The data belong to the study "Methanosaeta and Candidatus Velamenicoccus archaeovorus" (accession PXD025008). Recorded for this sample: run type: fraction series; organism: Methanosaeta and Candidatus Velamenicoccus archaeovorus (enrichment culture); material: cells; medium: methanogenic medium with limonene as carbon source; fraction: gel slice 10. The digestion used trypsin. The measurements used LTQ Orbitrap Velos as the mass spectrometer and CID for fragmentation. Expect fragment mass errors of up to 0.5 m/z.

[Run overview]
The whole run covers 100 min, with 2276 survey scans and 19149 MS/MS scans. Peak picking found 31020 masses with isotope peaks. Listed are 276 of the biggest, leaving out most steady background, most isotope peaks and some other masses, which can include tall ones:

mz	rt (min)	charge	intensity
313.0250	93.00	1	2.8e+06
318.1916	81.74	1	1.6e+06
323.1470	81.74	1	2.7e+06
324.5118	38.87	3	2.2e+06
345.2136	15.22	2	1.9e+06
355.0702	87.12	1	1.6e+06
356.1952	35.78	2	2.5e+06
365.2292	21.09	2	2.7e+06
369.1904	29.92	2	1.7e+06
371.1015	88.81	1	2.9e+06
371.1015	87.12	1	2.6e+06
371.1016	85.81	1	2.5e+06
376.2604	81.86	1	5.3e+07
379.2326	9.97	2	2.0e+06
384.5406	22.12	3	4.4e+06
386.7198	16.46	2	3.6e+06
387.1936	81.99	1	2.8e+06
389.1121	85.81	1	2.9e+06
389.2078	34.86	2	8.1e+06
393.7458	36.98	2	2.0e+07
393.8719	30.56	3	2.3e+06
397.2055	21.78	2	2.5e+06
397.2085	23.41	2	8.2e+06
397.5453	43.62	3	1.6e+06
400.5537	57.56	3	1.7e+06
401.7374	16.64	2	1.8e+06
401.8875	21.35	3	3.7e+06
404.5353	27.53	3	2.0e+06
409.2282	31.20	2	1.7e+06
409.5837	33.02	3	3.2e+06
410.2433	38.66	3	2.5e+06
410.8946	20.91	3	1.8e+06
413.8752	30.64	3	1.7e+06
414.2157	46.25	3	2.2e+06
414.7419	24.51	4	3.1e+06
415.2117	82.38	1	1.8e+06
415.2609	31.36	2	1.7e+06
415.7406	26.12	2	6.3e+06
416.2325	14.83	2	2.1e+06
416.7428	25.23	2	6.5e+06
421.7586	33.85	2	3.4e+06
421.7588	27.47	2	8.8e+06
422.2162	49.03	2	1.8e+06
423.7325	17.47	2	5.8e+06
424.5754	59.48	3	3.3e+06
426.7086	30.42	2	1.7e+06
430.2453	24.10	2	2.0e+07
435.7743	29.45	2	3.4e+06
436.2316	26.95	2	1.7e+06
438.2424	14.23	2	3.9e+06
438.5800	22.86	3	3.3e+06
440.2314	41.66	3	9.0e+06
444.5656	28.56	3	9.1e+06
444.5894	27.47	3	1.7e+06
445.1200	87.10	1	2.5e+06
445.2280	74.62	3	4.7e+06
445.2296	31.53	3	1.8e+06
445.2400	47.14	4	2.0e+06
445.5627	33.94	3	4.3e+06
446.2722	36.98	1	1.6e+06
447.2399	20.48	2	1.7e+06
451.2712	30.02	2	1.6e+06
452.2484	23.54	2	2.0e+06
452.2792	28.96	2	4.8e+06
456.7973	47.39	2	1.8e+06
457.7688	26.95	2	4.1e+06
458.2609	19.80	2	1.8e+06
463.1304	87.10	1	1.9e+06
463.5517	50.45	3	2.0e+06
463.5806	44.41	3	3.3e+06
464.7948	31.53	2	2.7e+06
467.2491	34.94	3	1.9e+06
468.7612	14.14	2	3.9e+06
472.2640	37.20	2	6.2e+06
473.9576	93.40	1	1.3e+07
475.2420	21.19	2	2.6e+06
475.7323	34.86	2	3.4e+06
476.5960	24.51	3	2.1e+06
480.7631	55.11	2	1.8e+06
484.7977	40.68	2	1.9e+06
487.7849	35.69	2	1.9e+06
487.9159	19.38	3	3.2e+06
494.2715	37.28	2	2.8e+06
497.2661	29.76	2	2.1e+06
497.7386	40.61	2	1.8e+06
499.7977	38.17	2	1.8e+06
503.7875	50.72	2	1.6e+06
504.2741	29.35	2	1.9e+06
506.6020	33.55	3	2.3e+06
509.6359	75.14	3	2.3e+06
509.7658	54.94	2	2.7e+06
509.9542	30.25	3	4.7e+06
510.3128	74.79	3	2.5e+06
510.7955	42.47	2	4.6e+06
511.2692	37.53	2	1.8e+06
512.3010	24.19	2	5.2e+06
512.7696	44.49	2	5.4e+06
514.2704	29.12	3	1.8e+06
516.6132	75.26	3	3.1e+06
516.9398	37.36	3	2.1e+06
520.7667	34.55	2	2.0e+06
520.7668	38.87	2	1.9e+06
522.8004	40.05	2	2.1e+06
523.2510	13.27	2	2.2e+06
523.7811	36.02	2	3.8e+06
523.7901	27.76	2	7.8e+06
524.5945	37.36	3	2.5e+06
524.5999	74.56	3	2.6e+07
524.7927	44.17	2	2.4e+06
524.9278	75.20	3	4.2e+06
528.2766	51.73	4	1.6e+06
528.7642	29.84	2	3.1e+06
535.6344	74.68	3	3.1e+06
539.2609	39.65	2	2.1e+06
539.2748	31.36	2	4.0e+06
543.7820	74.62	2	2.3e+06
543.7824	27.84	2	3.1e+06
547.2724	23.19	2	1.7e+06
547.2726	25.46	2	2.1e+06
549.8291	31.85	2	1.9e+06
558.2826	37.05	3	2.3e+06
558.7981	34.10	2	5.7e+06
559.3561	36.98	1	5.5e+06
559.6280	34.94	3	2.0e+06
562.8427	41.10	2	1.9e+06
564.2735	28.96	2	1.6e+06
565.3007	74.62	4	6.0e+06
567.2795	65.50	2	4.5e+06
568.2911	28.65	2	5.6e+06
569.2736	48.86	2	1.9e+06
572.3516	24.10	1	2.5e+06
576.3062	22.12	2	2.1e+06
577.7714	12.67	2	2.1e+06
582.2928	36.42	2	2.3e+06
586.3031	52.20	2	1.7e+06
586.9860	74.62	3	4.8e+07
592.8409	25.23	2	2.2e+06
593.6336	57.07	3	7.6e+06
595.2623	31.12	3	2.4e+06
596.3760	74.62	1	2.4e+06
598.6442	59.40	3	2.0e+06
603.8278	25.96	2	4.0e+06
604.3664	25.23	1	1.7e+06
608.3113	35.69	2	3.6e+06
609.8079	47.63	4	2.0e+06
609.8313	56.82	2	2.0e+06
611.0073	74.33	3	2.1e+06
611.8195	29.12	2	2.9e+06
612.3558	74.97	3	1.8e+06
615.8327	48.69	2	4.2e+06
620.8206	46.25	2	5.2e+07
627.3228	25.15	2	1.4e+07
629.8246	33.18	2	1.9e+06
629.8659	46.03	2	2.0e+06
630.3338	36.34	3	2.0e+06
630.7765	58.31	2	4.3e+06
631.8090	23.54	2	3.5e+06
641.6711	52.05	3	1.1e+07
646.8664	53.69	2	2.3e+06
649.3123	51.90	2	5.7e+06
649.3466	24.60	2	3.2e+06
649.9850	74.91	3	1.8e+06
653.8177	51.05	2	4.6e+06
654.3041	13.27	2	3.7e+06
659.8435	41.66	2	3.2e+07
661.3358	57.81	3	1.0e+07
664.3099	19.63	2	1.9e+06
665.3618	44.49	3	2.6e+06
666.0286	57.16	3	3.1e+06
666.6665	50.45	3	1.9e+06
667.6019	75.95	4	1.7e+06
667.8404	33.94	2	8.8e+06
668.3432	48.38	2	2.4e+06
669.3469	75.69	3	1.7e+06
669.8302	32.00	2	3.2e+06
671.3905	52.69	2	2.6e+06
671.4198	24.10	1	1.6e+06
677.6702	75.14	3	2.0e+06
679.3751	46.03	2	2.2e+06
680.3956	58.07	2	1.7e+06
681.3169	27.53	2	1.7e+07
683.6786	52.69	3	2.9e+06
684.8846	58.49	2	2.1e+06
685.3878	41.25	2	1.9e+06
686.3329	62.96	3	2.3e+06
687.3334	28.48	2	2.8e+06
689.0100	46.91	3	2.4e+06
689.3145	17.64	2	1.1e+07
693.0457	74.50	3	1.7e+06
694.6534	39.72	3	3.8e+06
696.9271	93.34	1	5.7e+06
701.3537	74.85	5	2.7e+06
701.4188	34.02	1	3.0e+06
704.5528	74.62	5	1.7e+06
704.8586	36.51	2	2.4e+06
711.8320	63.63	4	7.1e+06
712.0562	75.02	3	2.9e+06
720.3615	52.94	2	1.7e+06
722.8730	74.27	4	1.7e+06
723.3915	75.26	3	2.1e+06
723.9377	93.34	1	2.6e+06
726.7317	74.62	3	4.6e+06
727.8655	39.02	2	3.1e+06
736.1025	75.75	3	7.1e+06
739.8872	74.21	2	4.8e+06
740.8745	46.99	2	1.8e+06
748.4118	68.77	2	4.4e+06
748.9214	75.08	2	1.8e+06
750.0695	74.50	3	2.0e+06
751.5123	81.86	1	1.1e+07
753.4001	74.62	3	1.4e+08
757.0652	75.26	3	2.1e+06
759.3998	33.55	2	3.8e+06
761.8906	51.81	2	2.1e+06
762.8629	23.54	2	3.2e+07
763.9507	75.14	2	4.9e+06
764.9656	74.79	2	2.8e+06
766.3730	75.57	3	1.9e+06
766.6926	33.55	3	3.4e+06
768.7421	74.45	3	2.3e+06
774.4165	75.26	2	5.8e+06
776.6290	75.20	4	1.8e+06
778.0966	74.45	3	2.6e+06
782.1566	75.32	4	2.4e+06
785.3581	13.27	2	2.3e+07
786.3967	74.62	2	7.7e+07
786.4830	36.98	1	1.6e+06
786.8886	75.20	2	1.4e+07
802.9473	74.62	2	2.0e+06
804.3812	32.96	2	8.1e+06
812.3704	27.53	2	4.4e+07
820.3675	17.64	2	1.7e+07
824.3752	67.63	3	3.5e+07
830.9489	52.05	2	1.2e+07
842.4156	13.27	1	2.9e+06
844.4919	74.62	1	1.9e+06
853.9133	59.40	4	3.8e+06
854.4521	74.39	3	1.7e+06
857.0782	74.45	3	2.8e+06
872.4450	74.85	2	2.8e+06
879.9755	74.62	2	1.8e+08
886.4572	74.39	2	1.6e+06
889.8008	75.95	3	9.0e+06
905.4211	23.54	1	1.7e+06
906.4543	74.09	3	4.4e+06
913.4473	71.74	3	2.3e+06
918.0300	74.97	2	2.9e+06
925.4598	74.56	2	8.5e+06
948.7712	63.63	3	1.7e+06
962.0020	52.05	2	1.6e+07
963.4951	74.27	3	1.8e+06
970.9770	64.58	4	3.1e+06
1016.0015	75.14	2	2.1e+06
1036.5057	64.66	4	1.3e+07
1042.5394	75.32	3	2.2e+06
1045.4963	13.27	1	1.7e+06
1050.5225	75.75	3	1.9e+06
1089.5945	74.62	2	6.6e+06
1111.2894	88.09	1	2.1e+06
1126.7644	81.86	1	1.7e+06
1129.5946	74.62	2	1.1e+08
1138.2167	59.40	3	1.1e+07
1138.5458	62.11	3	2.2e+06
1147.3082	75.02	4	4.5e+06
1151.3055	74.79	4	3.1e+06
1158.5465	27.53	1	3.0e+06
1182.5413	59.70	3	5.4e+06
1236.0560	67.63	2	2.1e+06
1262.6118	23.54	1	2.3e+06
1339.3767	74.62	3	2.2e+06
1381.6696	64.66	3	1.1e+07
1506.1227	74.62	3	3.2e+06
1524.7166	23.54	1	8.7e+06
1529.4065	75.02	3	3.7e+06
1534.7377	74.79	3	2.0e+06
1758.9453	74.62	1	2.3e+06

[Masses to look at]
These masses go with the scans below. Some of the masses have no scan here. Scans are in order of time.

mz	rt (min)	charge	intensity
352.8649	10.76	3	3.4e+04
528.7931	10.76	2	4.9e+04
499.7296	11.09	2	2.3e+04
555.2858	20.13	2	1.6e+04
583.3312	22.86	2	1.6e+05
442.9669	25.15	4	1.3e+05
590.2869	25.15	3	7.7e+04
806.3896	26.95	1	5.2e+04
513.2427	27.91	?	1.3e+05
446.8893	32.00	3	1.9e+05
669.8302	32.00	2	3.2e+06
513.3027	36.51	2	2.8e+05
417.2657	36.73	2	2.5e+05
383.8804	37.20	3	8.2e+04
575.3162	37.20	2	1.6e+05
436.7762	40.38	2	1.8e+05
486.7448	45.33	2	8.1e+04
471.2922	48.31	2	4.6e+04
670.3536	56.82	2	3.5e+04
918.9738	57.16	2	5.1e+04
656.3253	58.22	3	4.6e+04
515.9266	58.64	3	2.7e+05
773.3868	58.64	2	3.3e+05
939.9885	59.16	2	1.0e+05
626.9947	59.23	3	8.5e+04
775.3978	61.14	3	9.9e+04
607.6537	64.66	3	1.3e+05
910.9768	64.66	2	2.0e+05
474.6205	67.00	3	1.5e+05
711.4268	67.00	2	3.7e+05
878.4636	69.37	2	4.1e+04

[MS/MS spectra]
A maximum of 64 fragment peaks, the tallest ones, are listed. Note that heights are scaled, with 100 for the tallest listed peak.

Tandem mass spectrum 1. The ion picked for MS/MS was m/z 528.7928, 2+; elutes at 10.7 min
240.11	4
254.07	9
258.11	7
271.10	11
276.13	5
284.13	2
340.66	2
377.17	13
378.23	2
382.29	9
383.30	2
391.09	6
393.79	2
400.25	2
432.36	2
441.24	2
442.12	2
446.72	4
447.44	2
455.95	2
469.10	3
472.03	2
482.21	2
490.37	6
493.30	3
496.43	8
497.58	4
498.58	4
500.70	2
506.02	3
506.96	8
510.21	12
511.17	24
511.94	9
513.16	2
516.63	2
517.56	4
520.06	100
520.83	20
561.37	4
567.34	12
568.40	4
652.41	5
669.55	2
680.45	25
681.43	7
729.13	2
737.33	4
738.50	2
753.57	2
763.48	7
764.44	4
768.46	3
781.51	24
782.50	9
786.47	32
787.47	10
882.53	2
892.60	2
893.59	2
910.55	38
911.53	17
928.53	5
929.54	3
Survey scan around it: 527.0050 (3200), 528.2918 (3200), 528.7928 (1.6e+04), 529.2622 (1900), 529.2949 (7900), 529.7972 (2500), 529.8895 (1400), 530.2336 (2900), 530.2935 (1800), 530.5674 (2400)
Fragment assignments: 276.13 y2 | 377.17 y3 | 490.37 y4 | 561.37 y5 | 786.47 y8 | 271.10 b2 | 496.43 b5 | 567.34 b6 | 680.45 b7 | 781.51 b8 | 910.55 b9 | 258.11 y2-H2O | 768.46 y8-H2O | 254.07 b2-NH3 | 763.48 b8-H2O | 893.59 b9-NH3 | 652.41 a7 | 882.53 a9 | 520.06 precursor-H2O²⁺ | 378.23 y3 iso1 | 568.40 b6 iso1 | 681.43 b7 iso1 | 782.50 b8 iso1 | 787.47 y8 iso1 | 911.53 b9 iso1
Peptide: NRPGAALTEK
Match confidence: 0.99
Runners-up: none

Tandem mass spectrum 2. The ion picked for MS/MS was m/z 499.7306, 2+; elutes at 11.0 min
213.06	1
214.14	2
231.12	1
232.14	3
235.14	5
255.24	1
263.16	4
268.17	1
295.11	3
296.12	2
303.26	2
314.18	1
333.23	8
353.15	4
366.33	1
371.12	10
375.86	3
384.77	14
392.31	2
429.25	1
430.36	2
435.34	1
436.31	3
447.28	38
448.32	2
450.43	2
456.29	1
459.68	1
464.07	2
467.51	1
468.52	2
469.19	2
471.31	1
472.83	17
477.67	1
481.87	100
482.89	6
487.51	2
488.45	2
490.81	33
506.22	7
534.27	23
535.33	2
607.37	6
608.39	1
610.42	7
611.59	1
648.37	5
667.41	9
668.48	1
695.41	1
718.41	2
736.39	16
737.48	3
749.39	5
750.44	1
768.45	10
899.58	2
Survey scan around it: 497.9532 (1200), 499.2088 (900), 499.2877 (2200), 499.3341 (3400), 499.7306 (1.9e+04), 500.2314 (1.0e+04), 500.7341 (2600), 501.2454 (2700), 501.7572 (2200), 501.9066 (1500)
Fragment assignments: 232.14 y2 | 333.23 y3 | 447.28 y4 | 610.42 y5 | 667.41 y6 | 768.45 y7 | 384.77 y7²⁺ | 371.12 b4-H2O | 534.27 b5-H2O | 648.37 b6-H2O | 749.39 b7-H2O | 490.81 precursor-H2O²⁺ | 448.32 y4 iso1 | 535.33 b5-H2O iso1 | 611.59 y5 iso1 | 668.48 y6 iso1
Peptide: ETTGYNTGR
Match confidence: 0.99
Runners-up: none

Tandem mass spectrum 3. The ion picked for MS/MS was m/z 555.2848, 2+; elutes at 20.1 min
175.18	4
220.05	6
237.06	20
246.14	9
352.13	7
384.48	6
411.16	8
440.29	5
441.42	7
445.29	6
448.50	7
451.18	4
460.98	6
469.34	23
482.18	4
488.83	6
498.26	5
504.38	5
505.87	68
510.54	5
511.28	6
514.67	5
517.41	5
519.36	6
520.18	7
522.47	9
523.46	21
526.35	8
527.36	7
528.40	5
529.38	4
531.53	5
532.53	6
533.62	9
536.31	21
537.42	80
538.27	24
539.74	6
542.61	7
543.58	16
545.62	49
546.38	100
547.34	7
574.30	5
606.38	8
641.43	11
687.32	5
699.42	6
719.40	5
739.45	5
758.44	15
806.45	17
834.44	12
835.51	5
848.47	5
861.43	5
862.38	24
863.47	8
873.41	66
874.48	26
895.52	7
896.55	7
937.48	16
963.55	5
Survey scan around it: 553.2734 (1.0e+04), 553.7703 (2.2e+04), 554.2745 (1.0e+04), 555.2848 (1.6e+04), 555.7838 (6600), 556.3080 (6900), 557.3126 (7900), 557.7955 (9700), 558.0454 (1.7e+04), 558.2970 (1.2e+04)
Fragment assignments: 411.16 y3 | 574.30 y4 | 687.32 y5 | 758.44 y6 | 873.41 y7 | 505.87 y8²⁺ | 237.06 b2 | 352.13 b3 | 536.31 b5 | 699.42 b6 | 862.38 b7 | 963.55 b8 | 834.44 a7 | 546.38 precursor-H2O²⁺ | 863.47 b7 iso1 | 874.48 y7 iso1
Peptide: VHDAIYYTK
Match confidence: 0.99
Runners-up: none

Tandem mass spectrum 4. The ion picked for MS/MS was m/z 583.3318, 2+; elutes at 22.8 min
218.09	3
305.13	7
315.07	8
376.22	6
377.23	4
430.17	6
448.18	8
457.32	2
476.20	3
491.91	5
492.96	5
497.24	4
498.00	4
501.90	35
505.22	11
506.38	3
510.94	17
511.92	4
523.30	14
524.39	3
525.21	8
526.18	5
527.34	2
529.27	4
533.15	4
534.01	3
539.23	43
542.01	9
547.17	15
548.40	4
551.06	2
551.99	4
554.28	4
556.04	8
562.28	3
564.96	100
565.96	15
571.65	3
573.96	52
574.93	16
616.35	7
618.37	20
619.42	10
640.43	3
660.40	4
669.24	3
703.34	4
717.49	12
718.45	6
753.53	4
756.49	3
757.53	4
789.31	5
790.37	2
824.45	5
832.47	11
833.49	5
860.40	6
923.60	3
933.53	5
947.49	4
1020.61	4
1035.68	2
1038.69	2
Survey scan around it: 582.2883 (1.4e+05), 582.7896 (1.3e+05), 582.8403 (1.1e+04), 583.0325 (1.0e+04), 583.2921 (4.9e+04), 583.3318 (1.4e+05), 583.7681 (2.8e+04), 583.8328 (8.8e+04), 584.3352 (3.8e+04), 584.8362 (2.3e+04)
Fragment assignments: none
Peptide: no confident match

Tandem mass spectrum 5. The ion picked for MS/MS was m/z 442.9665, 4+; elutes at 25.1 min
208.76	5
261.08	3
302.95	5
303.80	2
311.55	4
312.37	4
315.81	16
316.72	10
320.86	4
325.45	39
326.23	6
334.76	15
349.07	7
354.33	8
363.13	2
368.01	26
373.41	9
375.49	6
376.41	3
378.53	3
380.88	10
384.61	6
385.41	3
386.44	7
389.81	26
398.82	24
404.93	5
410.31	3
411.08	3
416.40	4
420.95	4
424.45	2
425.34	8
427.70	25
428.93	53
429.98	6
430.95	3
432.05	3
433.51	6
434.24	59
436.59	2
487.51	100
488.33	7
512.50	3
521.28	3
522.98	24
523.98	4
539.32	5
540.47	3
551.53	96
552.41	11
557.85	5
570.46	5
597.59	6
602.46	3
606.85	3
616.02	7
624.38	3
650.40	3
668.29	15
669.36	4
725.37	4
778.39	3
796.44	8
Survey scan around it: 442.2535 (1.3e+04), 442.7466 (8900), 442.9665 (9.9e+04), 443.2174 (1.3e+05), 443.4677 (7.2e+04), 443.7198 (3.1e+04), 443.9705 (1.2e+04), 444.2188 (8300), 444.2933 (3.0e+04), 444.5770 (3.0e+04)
Fragment assignments: 416.40 y3 | 315.81 y5²⁺ | 373.41 y6²⁺ | 325.45 y8³⁺ | 522.98 y9²⁺ | 551.53 y10²⁺ | 368.01 y10³⁺ | 539.32 b6 | 668.29 b7 | 334.76 b7²⁺ | 725.37 b8 | 796.44 b9 | 398.82 b9²⁺ | 389.81 b9-H2O²⁺ | 487.51 y8²⁺ or y14³⁺ | 669.36 b7 iso1
Peptide: GDHAGTEGAVEDVDIKR
Match confidence: 0.99
Runners-up: none

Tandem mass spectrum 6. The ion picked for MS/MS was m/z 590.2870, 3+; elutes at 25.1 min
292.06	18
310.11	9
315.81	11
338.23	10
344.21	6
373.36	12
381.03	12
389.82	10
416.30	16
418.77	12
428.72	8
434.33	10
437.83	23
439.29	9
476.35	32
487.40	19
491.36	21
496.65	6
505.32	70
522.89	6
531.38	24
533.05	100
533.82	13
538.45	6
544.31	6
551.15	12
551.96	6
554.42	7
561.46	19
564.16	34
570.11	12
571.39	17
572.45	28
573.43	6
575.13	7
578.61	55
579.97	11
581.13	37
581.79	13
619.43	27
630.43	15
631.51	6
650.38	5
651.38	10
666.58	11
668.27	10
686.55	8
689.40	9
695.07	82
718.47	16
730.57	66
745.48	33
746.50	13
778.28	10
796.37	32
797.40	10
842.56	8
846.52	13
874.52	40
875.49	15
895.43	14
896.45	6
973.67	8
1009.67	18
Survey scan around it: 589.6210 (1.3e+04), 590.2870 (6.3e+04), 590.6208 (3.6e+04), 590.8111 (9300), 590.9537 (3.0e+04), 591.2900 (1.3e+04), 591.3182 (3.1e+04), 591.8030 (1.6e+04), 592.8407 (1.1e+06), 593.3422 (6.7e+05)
The same neutral mass as scan 5, in a different charge state and at about the same time. Shared peaks include scan 5's b7, b9, y3, y5²⁺, y6²⁺ and y9²⁺.
Fragment assignments: 416.30 y3 | 531.38 y4 | 630.43 y5 | 315.81 y5²⁺ | 745.48 y6 | 373.36 y6²⁺ | 874.52 y7 | 437.83 y7²⁺ | 973.67 y8 | 522.89 y9²⁺ | 666.58 y12²⁺ | 695.07 y13²⁺ | 730.57 y14²⁺ | 533.05 y15³⁺ | 310.11 b3 | 668.27 b7 | 796.37 b9 | 895.43 b10 | 650.38 b7-H2O | 389.82 b9-H2O²⁺ | 561.46 b12-H2O²⁺ | 487.40 y8²⁺ or y14³⁺ | 631.51 y5 iso1 | 746.50 y6 iso1 | 797.40 b9 iso1 | 875.49 y7 iso1 | 896.45 b10 iso1
Peptide: GDHAGTEGAVEDVDIKR
Match confidence: 0.99
Runners-up: none

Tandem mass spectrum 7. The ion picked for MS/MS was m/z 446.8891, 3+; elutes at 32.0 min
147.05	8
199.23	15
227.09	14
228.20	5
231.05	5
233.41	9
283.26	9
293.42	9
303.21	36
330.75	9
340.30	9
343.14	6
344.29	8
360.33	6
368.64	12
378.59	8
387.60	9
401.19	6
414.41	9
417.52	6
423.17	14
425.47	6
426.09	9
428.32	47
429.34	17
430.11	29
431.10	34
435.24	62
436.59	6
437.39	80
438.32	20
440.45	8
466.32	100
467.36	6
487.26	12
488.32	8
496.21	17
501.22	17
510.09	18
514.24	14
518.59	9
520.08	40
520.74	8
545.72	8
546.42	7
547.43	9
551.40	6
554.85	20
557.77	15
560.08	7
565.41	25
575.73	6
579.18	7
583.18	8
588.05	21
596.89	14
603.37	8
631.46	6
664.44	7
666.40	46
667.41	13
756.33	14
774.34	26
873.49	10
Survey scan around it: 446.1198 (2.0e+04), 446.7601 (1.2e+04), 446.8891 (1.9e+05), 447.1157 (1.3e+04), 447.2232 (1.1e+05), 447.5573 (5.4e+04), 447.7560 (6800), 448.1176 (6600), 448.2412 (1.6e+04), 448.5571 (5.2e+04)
Fragment assignments: 147.05 y1 | 303.21 y3 | 466.32 y4 | 565.41 y5 | 283.26 y5²⁺ | 340.30 y6²⁺ | 368.64 y7²⁺ | 554.85 y11²⁺ | 231.05 b2 | 344.29 b3 | 401.19 b4 | 603.37 b6 | 330.75 b7²⁺ | 774.34 b8 | 387.60 b8²⁺ | 873.49 b9 | 437.39 b9²⁺ | 596.89 b12²⁺ | 756.33 b8-H2O | 428.32 b9-H2O²⁺ | 547.43 b11²⁺ or y5-H2O | 467.36 y4 iso1
Peptide: TELGSDGNVYGVK
Match confidence: 0.99
Runners-up: none

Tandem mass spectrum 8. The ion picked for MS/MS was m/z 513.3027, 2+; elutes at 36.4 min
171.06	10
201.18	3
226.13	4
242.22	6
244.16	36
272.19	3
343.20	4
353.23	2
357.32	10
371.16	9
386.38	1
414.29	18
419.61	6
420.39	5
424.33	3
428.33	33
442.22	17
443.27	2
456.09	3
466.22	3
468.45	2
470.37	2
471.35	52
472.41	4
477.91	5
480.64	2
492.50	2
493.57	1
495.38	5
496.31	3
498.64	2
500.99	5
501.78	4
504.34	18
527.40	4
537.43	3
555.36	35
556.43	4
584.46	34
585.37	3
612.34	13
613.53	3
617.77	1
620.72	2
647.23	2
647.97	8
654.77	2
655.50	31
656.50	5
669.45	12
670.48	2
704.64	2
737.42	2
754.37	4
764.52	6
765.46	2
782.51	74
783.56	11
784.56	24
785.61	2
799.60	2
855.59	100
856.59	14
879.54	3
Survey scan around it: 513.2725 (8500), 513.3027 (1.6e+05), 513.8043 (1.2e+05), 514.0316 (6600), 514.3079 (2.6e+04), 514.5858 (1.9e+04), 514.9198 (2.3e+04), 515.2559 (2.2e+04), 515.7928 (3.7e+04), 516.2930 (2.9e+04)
Fragment assignments: 244.16 y2 | 357.32 y3 | 414.29 y4 | 471.35 y5 | 584.46 y6 | 655.50 y7 | 784.56 y8 | 855.59 y9 | 428.33 y9²⁺ | 477.91 y10²⁺ | 171.06 b2 | 242.22 b3 | 371.16 b4 | 442.22 b5 | 555.36 b6 | 612.34 b7 | 669.45 b8 | 782.51 b9 | 879.54 b10 | 226.13 y2-H2O | 353.23 b4-H2O | 424.33 b5-H2O | 537.43 b6-H2O | 764.52 b9-H2O | 343.20 a4 | 527.40 a6 | 504.34 precursor-H2O²⁺ | 443.27 b5 iso1 | 472.41 y5 iso1 | 556.43 b6 iso1 | 585.37 y6 iso1 | 613.53 b7 iso1 | 656.50 y7 iso1 | 670.48 b8 iso1 | 765.46 b9-H2O iso1 | 783.56 b9 iso1 | 785.61 y8 iso1 | 856.59 y9 iso1
Peptide: AVAEALGGLPK
Match confidence: 0.99
Runners-up: none

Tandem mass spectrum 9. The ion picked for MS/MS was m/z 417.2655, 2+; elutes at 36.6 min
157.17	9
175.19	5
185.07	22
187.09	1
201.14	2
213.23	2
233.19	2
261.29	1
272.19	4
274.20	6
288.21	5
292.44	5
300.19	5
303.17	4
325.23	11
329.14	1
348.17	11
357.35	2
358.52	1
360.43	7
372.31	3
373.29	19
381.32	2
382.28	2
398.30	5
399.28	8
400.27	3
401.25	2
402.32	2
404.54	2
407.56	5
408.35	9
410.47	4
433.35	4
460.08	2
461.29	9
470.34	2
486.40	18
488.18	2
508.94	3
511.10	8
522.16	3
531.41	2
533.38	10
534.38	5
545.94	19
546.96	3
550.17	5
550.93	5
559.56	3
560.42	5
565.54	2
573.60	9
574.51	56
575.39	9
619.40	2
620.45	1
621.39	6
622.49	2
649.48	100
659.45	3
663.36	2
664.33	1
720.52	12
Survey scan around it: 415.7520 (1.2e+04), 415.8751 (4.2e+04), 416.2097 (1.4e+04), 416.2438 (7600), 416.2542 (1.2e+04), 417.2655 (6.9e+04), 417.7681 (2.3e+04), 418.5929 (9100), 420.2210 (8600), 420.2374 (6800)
Fragment assignments: 175.19 y1 | 274.20 y2 | 373.29 y3 | 486.40 y4 | 649.48 y5 | 325.23 y5²⁺ | 720.52 y6 | 185.07 b2 | 348.17 b3 | 461.29 b4 | 560.42 b5 | 659.45 b6 | 433.35 a4 | 157.17 a2 or y1-H2O | 408.35 precursor-H2O²⁺
Peptide: IAYLVVR
Match confidence: 0.99
Runners-up: none

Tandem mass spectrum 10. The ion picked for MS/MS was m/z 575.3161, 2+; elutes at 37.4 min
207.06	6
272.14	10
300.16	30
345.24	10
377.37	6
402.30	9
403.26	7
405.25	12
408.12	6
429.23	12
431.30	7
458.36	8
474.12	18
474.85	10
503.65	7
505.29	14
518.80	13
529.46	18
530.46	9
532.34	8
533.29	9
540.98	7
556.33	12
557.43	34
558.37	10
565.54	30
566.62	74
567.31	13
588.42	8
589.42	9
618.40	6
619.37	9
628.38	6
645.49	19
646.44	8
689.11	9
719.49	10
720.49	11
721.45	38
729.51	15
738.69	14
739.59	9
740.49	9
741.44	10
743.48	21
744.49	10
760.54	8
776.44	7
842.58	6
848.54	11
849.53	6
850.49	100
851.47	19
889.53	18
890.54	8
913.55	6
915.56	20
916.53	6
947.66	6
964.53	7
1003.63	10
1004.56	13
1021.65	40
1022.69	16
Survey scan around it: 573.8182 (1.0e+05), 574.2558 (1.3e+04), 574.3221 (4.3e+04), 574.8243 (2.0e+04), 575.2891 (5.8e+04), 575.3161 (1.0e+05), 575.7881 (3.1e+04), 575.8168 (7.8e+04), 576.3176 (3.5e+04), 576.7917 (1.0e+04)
Fragment assignments: 431.30 y4 | 532.34 y5 | 645.49 y6 | 760.54 y7 | 964.53 y9 | 1021.65 y10 | 505.29 b5 | 618.40 b6 | 719.49 b7 | 776.44 b8 | 889.53 b9 | 1003.63 b10 | 628.38 y6-NH3 | 743.48 y7-NH3 | 947.66 y9-NH3 | 1004.56 y10-NH3 | 566.62 precursor-H2O²⁺ | 646.44 y6 iso1 | 744.49 y7-NH3 iso1 | 890.54 b9 iso1 | 1022.69 y10 iso1
Peptide: KGGFDLTGLNK
Match confidence: 0.99
Runners-up: none

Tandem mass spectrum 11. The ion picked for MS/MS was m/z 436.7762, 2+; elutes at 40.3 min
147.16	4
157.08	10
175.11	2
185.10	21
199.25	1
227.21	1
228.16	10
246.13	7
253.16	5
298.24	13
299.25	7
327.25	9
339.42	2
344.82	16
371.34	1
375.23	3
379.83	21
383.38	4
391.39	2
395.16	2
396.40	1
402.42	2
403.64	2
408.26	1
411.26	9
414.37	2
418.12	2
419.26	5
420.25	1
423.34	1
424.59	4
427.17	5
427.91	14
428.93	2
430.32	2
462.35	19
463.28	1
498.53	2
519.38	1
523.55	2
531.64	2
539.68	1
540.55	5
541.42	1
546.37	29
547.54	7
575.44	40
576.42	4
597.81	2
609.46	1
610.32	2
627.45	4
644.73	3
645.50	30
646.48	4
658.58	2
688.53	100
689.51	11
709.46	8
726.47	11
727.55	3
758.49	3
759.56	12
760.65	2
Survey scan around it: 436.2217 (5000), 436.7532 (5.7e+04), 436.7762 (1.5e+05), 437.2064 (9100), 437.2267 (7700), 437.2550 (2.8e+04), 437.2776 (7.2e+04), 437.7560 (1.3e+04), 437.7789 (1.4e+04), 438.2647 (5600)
Fragment assignments: 147.16 y1 | 246.13 y2 | 375.23 y3 | 462.35 y4 | 575.44 y5 | 688.53 y6 | 344.82 y6²⁺ | 759.56 y7 | 185.10 b2 | 298.24 b3 | 411.26 b4 | 627.45 b6 | 726.47 b7 | 228.16 y2-H2O | 157.08 a2 | 383.38 a4 | 427.91 precursor-H2O²⁺ | 463.28 y4 iso1 | 576.42 y5 iso1 | 689.51 y6 iso1 | 727.55 b7 iso1 | 760.65 y7 iso1
Peptide: LAILSEVK
Match confidence: 0.99
Runners-up: none

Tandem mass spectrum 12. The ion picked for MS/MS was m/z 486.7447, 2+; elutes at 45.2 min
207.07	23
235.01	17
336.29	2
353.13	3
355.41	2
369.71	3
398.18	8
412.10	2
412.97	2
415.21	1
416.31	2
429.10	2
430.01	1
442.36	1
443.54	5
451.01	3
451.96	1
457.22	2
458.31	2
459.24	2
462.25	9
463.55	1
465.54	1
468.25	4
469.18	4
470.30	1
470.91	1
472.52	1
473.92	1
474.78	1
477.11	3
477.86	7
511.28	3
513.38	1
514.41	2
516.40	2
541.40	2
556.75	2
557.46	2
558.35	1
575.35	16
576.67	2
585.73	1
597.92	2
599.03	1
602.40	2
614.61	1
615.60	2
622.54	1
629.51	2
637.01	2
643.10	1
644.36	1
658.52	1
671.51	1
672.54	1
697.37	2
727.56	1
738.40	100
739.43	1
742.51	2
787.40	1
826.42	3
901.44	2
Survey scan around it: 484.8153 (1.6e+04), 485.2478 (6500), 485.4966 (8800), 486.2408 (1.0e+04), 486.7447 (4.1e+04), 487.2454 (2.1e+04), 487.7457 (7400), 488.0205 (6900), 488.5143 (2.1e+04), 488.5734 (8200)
Fragment assignments: 462.25 y3 | 575.35 y4 | 738.40 y5 | 369.71 y5²⁺ | 235.01 b2 | 398.18 b3 | 511.28 b4 | 826.42 b6 | 207.07 a2 | 477.86 precursor-H2O²⁺ | 739.43 y5 iso1
Peptide: AYYLWEK
Match confidence: 0.99
Runners-up: none

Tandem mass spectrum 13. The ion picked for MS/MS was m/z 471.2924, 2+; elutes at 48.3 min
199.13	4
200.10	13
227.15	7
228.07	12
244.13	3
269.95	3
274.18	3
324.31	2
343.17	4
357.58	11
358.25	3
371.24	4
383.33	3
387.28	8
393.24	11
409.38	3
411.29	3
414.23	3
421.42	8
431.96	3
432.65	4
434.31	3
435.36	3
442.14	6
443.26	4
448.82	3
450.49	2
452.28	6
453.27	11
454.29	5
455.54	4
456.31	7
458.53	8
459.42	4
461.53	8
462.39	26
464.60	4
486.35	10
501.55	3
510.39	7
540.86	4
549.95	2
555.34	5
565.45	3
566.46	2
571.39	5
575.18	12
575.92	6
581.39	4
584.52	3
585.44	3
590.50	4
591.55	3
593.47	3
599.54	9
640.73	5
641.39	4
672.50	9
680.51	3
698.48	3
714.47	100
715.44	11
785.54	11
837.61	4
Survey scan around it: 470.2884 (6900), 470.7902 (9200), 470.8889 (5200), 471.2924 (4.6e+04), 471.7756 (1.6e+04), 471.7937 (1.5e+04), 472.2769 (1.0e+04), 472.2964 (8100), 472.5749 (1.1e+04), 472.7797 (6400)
Fragment assignments: 274.18 y2 | 387.28 y3 | 486.35 y4 | 599.54 y5 | 714.47 y6 | 228.07 b2 | 343.17 b3 | 456.31 b4 | 555.34 b5 | 200.10 a2 | 462.39 precursor-H2O²⁺ | 715.44 y6 iso1
Peptide: NIDLVIVR
Match confidence: 0.99
Runners-up: none

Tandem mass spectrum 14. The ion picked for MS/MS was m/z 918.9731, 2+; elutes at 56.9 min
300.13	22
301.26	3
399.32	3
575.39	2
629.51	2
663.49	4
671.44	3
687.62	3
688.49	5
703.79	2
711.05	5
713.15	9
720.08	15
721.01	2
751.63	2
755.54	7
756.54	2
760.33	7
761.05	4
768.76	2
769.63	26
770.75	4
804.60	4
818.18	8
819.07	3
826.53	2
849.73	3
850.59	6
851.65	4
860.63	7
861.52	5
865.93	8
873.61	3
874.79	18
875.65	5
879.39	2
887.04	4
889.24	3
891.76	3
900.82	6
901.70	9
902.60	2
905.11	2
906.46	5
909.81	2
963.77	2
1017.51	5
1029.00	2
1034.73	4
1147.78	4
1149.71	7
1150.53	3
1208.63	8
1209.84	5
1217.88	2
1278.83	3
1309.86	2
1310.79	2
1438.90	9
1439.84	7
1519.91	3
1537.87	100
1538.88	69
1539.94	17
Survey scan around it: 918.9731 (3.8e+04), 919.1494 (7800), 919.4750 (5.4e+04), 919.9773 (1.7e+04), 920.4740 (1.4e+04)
Fragment assignments: 300.13 y3 | 399.32 y4 | 629.51 y6 | 849.73 y8 | 1149.71 y11 | 575.39 b5 | 688.49 b6 | 860.63 b8 | 1208.63 b11 | 1309.86 b12 | 1438.90 b13 | 720.08 b13²⁺ | 1537.87 b14 | 769.63 b14²⁺ | 874.79 b16²⁺ | 671.44 b6-NH3 | 1519.91 b14-H2O | 861.52 b8 iso1 | 1150.53 y11 iso1 | 1439.84 b13 iso1 | 1538.88 b14 iso1
Peptide: ISLM(ox)NIGDKGYTEVPLA
Match confidence: 0.99
Runners-up: none

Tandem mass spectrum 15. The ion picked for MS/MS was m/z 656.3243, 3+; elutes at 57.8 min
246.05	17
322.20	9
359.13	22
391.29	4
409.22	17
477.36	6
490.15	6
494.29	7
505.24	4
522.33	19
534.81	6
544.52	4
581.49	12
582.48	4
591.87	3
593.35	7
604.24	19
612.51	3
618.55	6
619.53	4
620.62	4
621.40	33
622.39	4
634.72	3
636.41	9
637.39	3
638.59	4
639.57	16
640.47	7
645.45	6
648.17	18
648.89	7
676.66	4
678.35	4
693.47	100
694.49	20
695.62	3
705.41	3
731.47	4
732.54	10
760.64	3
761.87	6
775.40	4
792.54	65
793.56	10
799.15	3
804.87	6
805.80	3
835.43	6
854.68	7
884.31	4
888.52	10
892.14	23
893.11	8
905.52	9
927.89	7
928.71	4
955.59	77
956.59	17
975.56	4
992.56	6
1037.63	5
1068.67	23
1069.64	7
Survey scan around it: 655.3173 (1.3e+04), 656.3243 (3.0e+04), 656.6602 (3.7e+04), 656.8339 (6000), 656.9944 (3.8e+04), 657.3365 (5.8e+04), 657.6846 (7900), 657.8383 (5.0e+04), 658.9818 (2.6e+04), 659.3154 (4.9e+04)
Fragment assignments: none
Peptide: none found

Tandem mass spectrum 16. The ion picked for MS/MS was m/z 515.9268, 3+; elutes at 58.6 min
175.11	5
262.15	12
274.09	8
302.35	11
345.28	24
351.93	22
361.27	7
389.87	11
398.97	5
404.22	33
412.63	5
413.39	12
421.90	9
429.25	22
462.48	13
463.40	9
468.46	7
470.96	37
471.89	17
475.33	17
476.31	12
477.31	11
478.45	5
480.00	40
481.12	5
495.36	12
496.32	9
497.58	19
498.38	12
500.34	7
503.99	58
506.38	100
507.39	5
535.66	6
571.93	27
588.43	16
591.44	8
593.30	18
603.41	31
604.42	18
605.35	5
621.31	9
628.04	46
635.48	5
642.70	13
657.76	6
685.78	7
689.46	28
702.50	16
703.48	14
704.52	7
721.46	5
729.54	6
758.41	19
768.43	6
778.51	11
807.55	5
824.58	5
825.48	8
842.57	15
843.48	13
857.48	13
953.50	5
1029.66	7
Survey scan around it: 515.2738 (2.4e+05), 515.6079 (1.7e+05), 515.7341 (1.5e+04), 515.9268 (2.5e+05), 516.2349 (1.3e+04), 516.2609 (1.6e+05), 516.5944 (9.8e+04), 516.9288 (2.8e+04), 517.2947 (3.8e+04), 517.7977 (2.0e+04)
Fragment assignments: 175.11 y1 | 404.22 y3 | 588.43 y5 | 689.46 y6 | 345.28 y6²⁺ | 274.09 b2 | 758.41 b6 | 857.48 b7 | 429.25 b7²⁺ | 480.00 b8²⁺ | 1029.66 b9 | 571.93 b10²⁺ | 500.34 y4-NH3 | 628.04 y11-H2O²⁺ | 470.96 b8-H2O²⁺ | 506.38 b9-H2O²⁺
Peptide: SWNQELVTALNDR
Match confidence: 0.99
Runners-up: none

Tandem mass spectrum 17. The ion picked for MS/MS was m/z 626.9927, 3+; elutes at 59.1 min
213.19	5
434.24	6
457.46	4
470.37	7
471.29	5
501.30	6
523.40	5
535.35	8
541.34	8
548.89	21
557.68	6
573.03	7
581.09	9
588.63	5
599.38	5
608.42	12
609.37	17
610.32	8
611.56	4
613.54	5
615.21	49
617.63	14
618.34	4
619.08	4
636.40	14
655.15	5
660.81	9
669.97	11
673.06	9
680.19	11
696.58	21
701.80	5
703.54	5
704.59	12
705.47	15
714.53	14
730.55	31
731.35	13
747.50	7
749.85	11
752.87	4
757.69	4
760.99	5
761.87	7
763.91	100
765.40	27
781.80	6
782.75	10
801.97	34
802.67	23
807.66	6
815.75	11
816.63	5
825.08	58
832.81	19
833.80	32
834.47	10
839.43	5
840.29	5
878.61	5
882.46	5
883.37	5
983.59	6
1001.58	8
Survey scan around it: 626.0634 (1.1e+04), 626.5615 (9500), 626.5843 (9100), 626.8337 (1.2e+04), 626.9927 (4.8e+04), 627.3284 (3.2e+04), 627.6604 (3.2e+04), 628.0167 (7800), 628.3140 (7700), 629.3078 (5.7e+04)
Fragment assignments: 434.24 y4 | 535.35 y5 | 636.40 y6 | 765.40 y7 | 878.61 y8 | 669.97 y12²⁺ | 705.47 y13²⁺ | 761.87 y14²⁺ | 833.80 y16²⁺ | 213.19 b2 | 470.37 b5 | 541.34 b6 | 1001.58 b10 | 501.30 b10²⁺ | 673.06 b13²⁺ | 618.34 y6-H2O | 660.81 y12-H2O²⁺ | 696.58 y13-H2O²⁺ | 825.08 y16-H2O²⁺ | 523.40 b6-H2O | 882.46 b9-H2O | 548.89 b11-H2O²⁺ | 714.53 b14-H2O²⁺ | 749.85 b15-H2O²⁺
Peptide: LVGSIAPDFTLETTADTK
Match confidence: 0.99
Runners-up: none

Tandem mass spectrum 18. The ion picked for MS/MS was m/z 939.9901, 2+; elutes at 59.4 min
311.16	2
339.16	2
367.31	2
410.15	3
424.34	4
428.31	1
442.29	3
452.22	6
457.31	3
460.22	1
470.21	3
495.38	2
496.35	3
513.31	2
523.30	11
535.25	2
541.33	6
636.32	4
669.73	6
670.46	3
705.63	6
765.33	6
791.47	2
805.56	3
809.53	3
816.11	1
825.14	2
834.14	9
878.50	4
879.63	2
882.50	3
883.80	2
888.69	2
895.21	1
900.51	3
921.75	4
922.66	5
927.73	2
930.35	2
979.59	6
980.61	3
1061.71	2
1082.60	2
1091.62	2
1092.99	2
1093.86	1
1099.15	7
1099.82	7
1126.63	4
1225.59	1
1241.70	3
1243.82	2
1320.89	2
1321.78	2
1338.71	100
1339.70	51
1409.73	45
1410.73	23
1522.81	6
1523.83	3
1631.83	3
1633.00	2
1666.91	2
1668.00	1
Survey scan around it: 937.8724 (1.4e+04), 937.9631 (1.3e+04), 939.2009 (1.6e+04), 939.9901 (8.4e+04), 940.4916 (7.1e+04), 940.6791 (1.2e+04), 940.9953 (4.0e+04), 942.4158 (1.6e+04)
The same neutral mass as scan 17, at another charge and at about the same time. The peaks in common include scan 17's b5, b6, y6, y7, y8, y13²⁺ and y16²⁺.
Fragment assignments: 636.32 y6 | 765.33 y7 | 878.50 y8 | 979.59 y9 | 1126.63 y10 | 1241.70 y11 | 1338.71 y12 | 1409.73 y13 | 705.63 y13²⁺ | 1522.81 y14 | 805.56 y15²⁺ | 1666.91 y16 | 834.14 y16²⁺ | 470.21 b5 | 541.33 b6 | 900.51 b9 | 1631.83 b16 | 339.16 b4-H2O | 452.22 b5-H2O | 523.30 b6-H2O | 882.50 b9-H2O | 442.29 a5 | 513.31 a6 | 879.63 y8 iso1 | 980.61 y9 iso1 | 1339.70 y12 iso1 | 1410.73 y13 iso1 | 1523.83 y14 iso1 | 1633.00 b16 iso1 | 1668.00 y16 iso1
Peptide: LVGSIAPDFTLETTADTK
Match confidence: 0.99
Runners-up: none

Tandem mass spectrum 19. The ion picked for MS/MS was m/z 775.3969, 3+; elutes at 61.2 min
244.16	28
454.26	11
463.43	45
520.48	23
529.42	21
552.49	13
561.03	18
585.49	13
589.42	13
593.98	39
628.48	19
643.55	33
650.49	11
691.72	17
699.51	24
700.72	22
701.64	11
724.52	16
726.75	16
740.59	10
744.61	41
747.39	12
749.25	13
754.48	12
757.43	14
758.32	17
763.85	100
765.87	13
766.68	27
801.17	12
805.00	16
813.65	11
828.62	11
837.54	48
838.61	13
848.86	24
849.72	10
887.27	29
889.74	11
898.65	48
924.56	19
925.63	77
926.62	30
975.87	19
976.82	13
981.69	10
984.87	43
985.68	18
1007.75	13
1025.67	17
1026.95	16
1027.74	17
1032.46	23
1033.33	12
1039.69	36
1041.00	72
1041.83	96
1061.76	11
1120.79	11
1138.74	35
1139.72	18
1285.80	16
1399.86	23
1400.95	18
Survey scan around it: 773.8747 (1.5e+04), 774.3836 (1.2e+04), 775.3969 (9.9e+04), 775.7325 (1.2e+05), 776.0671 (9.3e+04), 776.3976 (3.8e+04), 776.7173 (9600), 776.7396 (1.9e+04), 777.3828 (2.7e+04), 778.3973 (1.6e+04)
Fragment assignments: 244.16 y2 | 529.42 y5 | 628.48 y6 | 699.51 y7 | 828.62 y8 | 925.63 y9 | 463.43 y9²⁺ | 1039.69 y10 | 520.48 y10²⁺ | 593.98 y11²⁺ | 650.49 y12²⁺ | 744.61 y14²⁺ | 801.17 y15²⁺ | 887.27 y17²⁺ | 552.49 b6 | 724.52 b8 | 837.54 b9 | 924.56 b10 | 1025.67 b11 | 1138.74 b12 | 1285.80 b13 | 643.55 b13²⁺ | 1399.86 b14 | 749.25 b15²⁺ | 813.65 b16²⁺ | 898.65 b18²⁺ | 1041.00 b21²⁺ | 1061.76 y21-H2O²⁺ | 561.03 b12-H2O²⁺ | 889.74 b18-H2O²⁺ | 984.87 b20²⁺ or y19²⁺ | 838.61 b9 iso1 | 926.62 y9 iso1 | 1139.72 b12 iso1 | 1400.95 b14 iso1
Peptide: ALGNPVGDISTLM(ox)NPEAVDGIPK
Match confidence: 0.99
Runners-up: none

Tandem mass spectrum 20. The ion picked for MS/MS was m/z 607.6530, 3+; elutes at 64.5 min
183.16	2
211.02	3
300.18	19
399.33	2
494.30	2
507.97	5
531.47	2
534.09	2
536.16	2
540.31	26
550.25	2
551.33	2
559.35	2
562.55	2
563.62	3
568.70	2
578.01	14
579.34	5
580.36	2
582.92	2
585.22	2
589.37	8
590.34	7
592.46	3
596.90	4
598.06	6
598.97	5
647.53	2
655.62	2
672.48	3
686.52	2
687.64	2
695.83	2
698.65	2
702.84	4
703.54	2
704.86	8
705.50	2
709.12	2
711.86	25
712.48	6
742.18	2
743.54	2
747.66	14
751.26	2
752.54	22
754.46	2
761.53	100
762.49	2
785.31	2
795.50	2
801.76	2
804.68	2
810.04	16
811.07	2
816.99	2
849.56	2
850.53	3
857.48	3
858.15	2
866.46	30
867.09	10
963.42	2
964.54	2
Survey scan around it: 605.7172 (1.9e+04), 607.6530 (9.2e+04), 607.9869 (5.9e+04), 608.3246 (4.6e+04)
Relative to scan 14, the neutral mass is about 15.99 Da lighter. Shared peaks include scan 14's y3. Shifted by that mass, divided by the ion's charge: scan 14's b6 to 672.48, b13²⁺ to 711.86, b14²⁺ to 761.53, b16²⁺ to 866.46.
Fragment assignments: 300.18 y3 | 754.46 y14²⁺ | 672.48 b6 | 596.90 b11²⁺ | 711.86 b13²⁺ | 761.53 b14²⁺ | 810.04 b15²⁺ | 866.46 b16²⁺ | 752.54 b14-H2O²⁺
Peptide: ISLMNIGDKGYTEVPLA
Match confidence: 0.99
Runners-up: none

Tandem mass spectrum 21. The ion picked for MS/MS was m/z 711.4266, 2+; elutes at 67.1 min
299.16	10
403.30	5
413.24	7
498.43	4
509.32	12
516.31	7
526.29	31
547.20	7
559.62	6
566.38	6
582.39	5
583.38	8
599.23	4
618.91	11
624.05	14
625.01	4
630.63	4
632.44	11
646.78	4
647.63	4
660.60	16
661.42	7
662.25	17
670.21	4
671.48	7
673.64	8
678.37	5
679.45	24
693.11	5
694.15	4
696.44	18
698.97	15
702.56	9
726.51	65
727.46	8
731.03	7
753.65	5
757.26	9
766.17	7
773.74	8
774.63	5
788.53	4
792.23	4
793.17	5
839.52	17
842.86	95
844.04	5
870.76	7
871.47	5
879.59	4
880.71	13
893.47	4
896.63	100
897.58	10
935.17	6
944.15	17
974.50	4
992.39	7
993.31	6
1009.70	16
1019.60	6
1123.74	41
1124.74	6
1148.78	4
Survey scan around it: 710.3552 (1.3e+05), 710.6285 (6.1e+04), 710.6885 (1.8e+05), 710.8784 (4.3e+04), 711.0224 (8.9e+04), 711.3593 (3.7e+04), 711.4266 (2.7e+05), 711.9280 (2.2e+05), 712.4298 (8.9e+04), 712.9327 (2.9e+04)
Fragment assignments: 403.30 y3 | 516.31 y4 | 726.51 y6 | 839.52 y7 | 896.63 y8 | 1009.70 y9 | 1123.74 y10 | 618.91 y11²⁺ | 299.16 b3 | 413.24 b4 | 526.29 b5 | 583.38 b6 | 696.44 b7 | 1019.60 b10 | 1148.78 b11 | 879.59 y8-NH3 | 509.32 b5-NH3 | 566.38 b6-NH3 | 678.37 b7-H2O | 679.45 b7-NH3 | 702.56 precursor-H2O²⁺ | 727.46 y6 iso1 | 897.58 y8 iso1 | 1124.74 y10 iso1
Peptide: NAINIGLPIIEVR
Match confidence: 0.99
Runners-up: none

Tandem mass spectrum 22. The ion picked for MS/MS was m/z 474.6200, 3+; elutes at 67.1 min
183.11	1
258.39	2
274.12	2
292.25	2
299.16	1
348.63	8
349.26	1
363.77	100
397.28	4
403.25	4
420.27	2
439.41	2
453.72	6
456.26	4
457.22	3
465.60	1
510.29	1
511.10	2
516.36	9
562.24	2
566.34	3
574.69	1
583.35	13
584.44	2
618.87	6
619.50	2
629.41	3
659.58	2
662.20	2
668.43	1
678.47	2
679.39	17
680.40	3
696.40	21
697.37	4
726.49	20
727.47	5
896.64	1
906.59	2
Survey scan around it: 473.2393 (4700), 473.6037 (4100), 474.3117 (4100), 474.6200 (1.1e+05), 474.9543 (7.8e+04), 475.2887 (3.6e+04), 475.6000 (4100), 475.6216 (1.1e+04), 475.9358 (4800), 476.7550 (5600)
The same neutral mass as scan 21, in a different charge state and at about the same time. Recurring here: scan 21's b6, b7, y3, y4, y6 and y11²⁺.
Fragment assignments: 403.25 y3 | 516.36 y4 | 629.41 y5 | 726.49 y6 | 363.77 y6²⁺ | 618.87 y11²⁺ | 583.35 b6 | 696.40 b7 | 348.63 b7²⁺ | 397.28 b8²⁺ | 906.59 b9 | 453.72 b9²⁺ | 679.39 b7-NH3 | 584.44 b6 iso1 | 680.40 b7-NH3 iso1 | 697.37 b7 iso1 | 727.47 y6 iso1
Peptide: NAINIGLPIIEVR
Match confidence: 0.99
Runners-up: none

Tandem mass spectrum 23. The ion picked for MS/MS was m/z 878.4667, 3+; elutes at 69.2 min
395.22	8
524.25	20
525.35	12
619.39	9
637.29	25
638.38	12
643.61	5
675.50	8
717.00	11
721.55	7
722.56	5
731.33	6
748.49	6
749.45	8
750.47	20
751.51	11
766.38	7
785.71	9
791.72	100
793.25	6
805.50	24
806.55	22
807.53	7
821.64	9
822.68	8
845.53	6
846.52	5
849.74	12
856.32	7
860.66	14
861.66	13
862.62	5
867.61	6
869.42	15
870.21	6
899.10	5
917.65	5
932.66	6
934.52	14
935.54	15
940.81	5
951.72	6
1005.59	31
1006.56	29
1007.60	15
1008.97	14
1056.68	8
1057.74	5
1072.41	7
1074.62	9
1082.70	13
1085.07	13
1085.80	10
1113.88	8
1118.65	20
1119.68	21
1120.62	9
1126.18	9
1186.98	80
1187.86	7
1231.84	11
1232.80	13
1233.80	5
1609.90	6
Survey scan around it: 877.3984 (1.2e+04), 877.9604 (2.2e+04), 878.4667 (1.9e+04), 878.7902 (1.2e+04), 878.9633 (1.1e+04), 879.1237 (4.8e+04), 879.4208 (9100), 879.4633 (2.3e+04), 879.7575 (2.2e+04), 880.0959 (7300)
Fragment assignments: none
Peptide: unassigned

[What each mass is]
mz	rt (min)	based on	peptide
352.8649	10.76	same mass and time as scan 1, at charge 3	NRPGAALTEK
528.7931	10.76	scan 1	NRPGAALTEK
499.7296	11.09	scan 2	ETTGYNTGR
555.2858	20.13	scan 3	VHDAIYYTK
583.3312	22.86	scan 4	unlabelled
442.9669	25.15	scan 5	GDHAGTEGAVEDVDIKR
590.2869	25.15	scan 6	GDHAGTEGAVEDVDIKR
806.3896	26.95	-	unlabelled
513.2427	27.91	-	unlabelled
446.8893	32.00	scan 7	TELGSDGNVYGVK
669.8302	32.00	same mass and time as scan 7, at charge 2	TELGSDGNVYGVK
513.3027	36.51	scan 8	AVAEALGGLPK
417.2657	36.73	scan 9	IAYLVVR
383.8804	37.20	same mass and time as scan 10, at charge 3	KGGFDLTGLNK
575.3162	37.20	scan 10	KGGFDLTGLNK
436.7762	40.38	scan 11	LAILSEVK
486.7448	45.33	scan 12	AYYLWEK
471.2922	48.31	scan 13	NIDLVIVR
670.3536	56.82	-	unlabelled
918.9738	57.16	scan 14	ISLM(ox)NIGDKGYTEVPLA
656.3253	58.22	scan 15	unlabelled
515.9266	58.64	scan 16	SWNQELVTALNDR
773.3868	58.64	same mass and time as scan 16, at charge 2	SWNQELVTALNDR
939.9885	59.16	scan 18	LVGSIAPDFTLETTADTK
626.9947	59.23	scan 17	LVGSIAPDFTLETTADTK
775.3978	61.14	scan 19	ALGNPVGDISTLM(ox)NPEAVDGIPK
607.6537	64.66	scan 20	ISLMNIGDKGYTEVPLA
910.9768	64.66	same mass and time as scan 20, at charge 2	ISLMNIGDKGYTEVPLA
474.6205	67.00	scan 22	NAINIGLPIIEVR
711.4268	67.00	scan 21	NAINIGLPIIEVR
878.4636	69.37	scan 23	unlabelled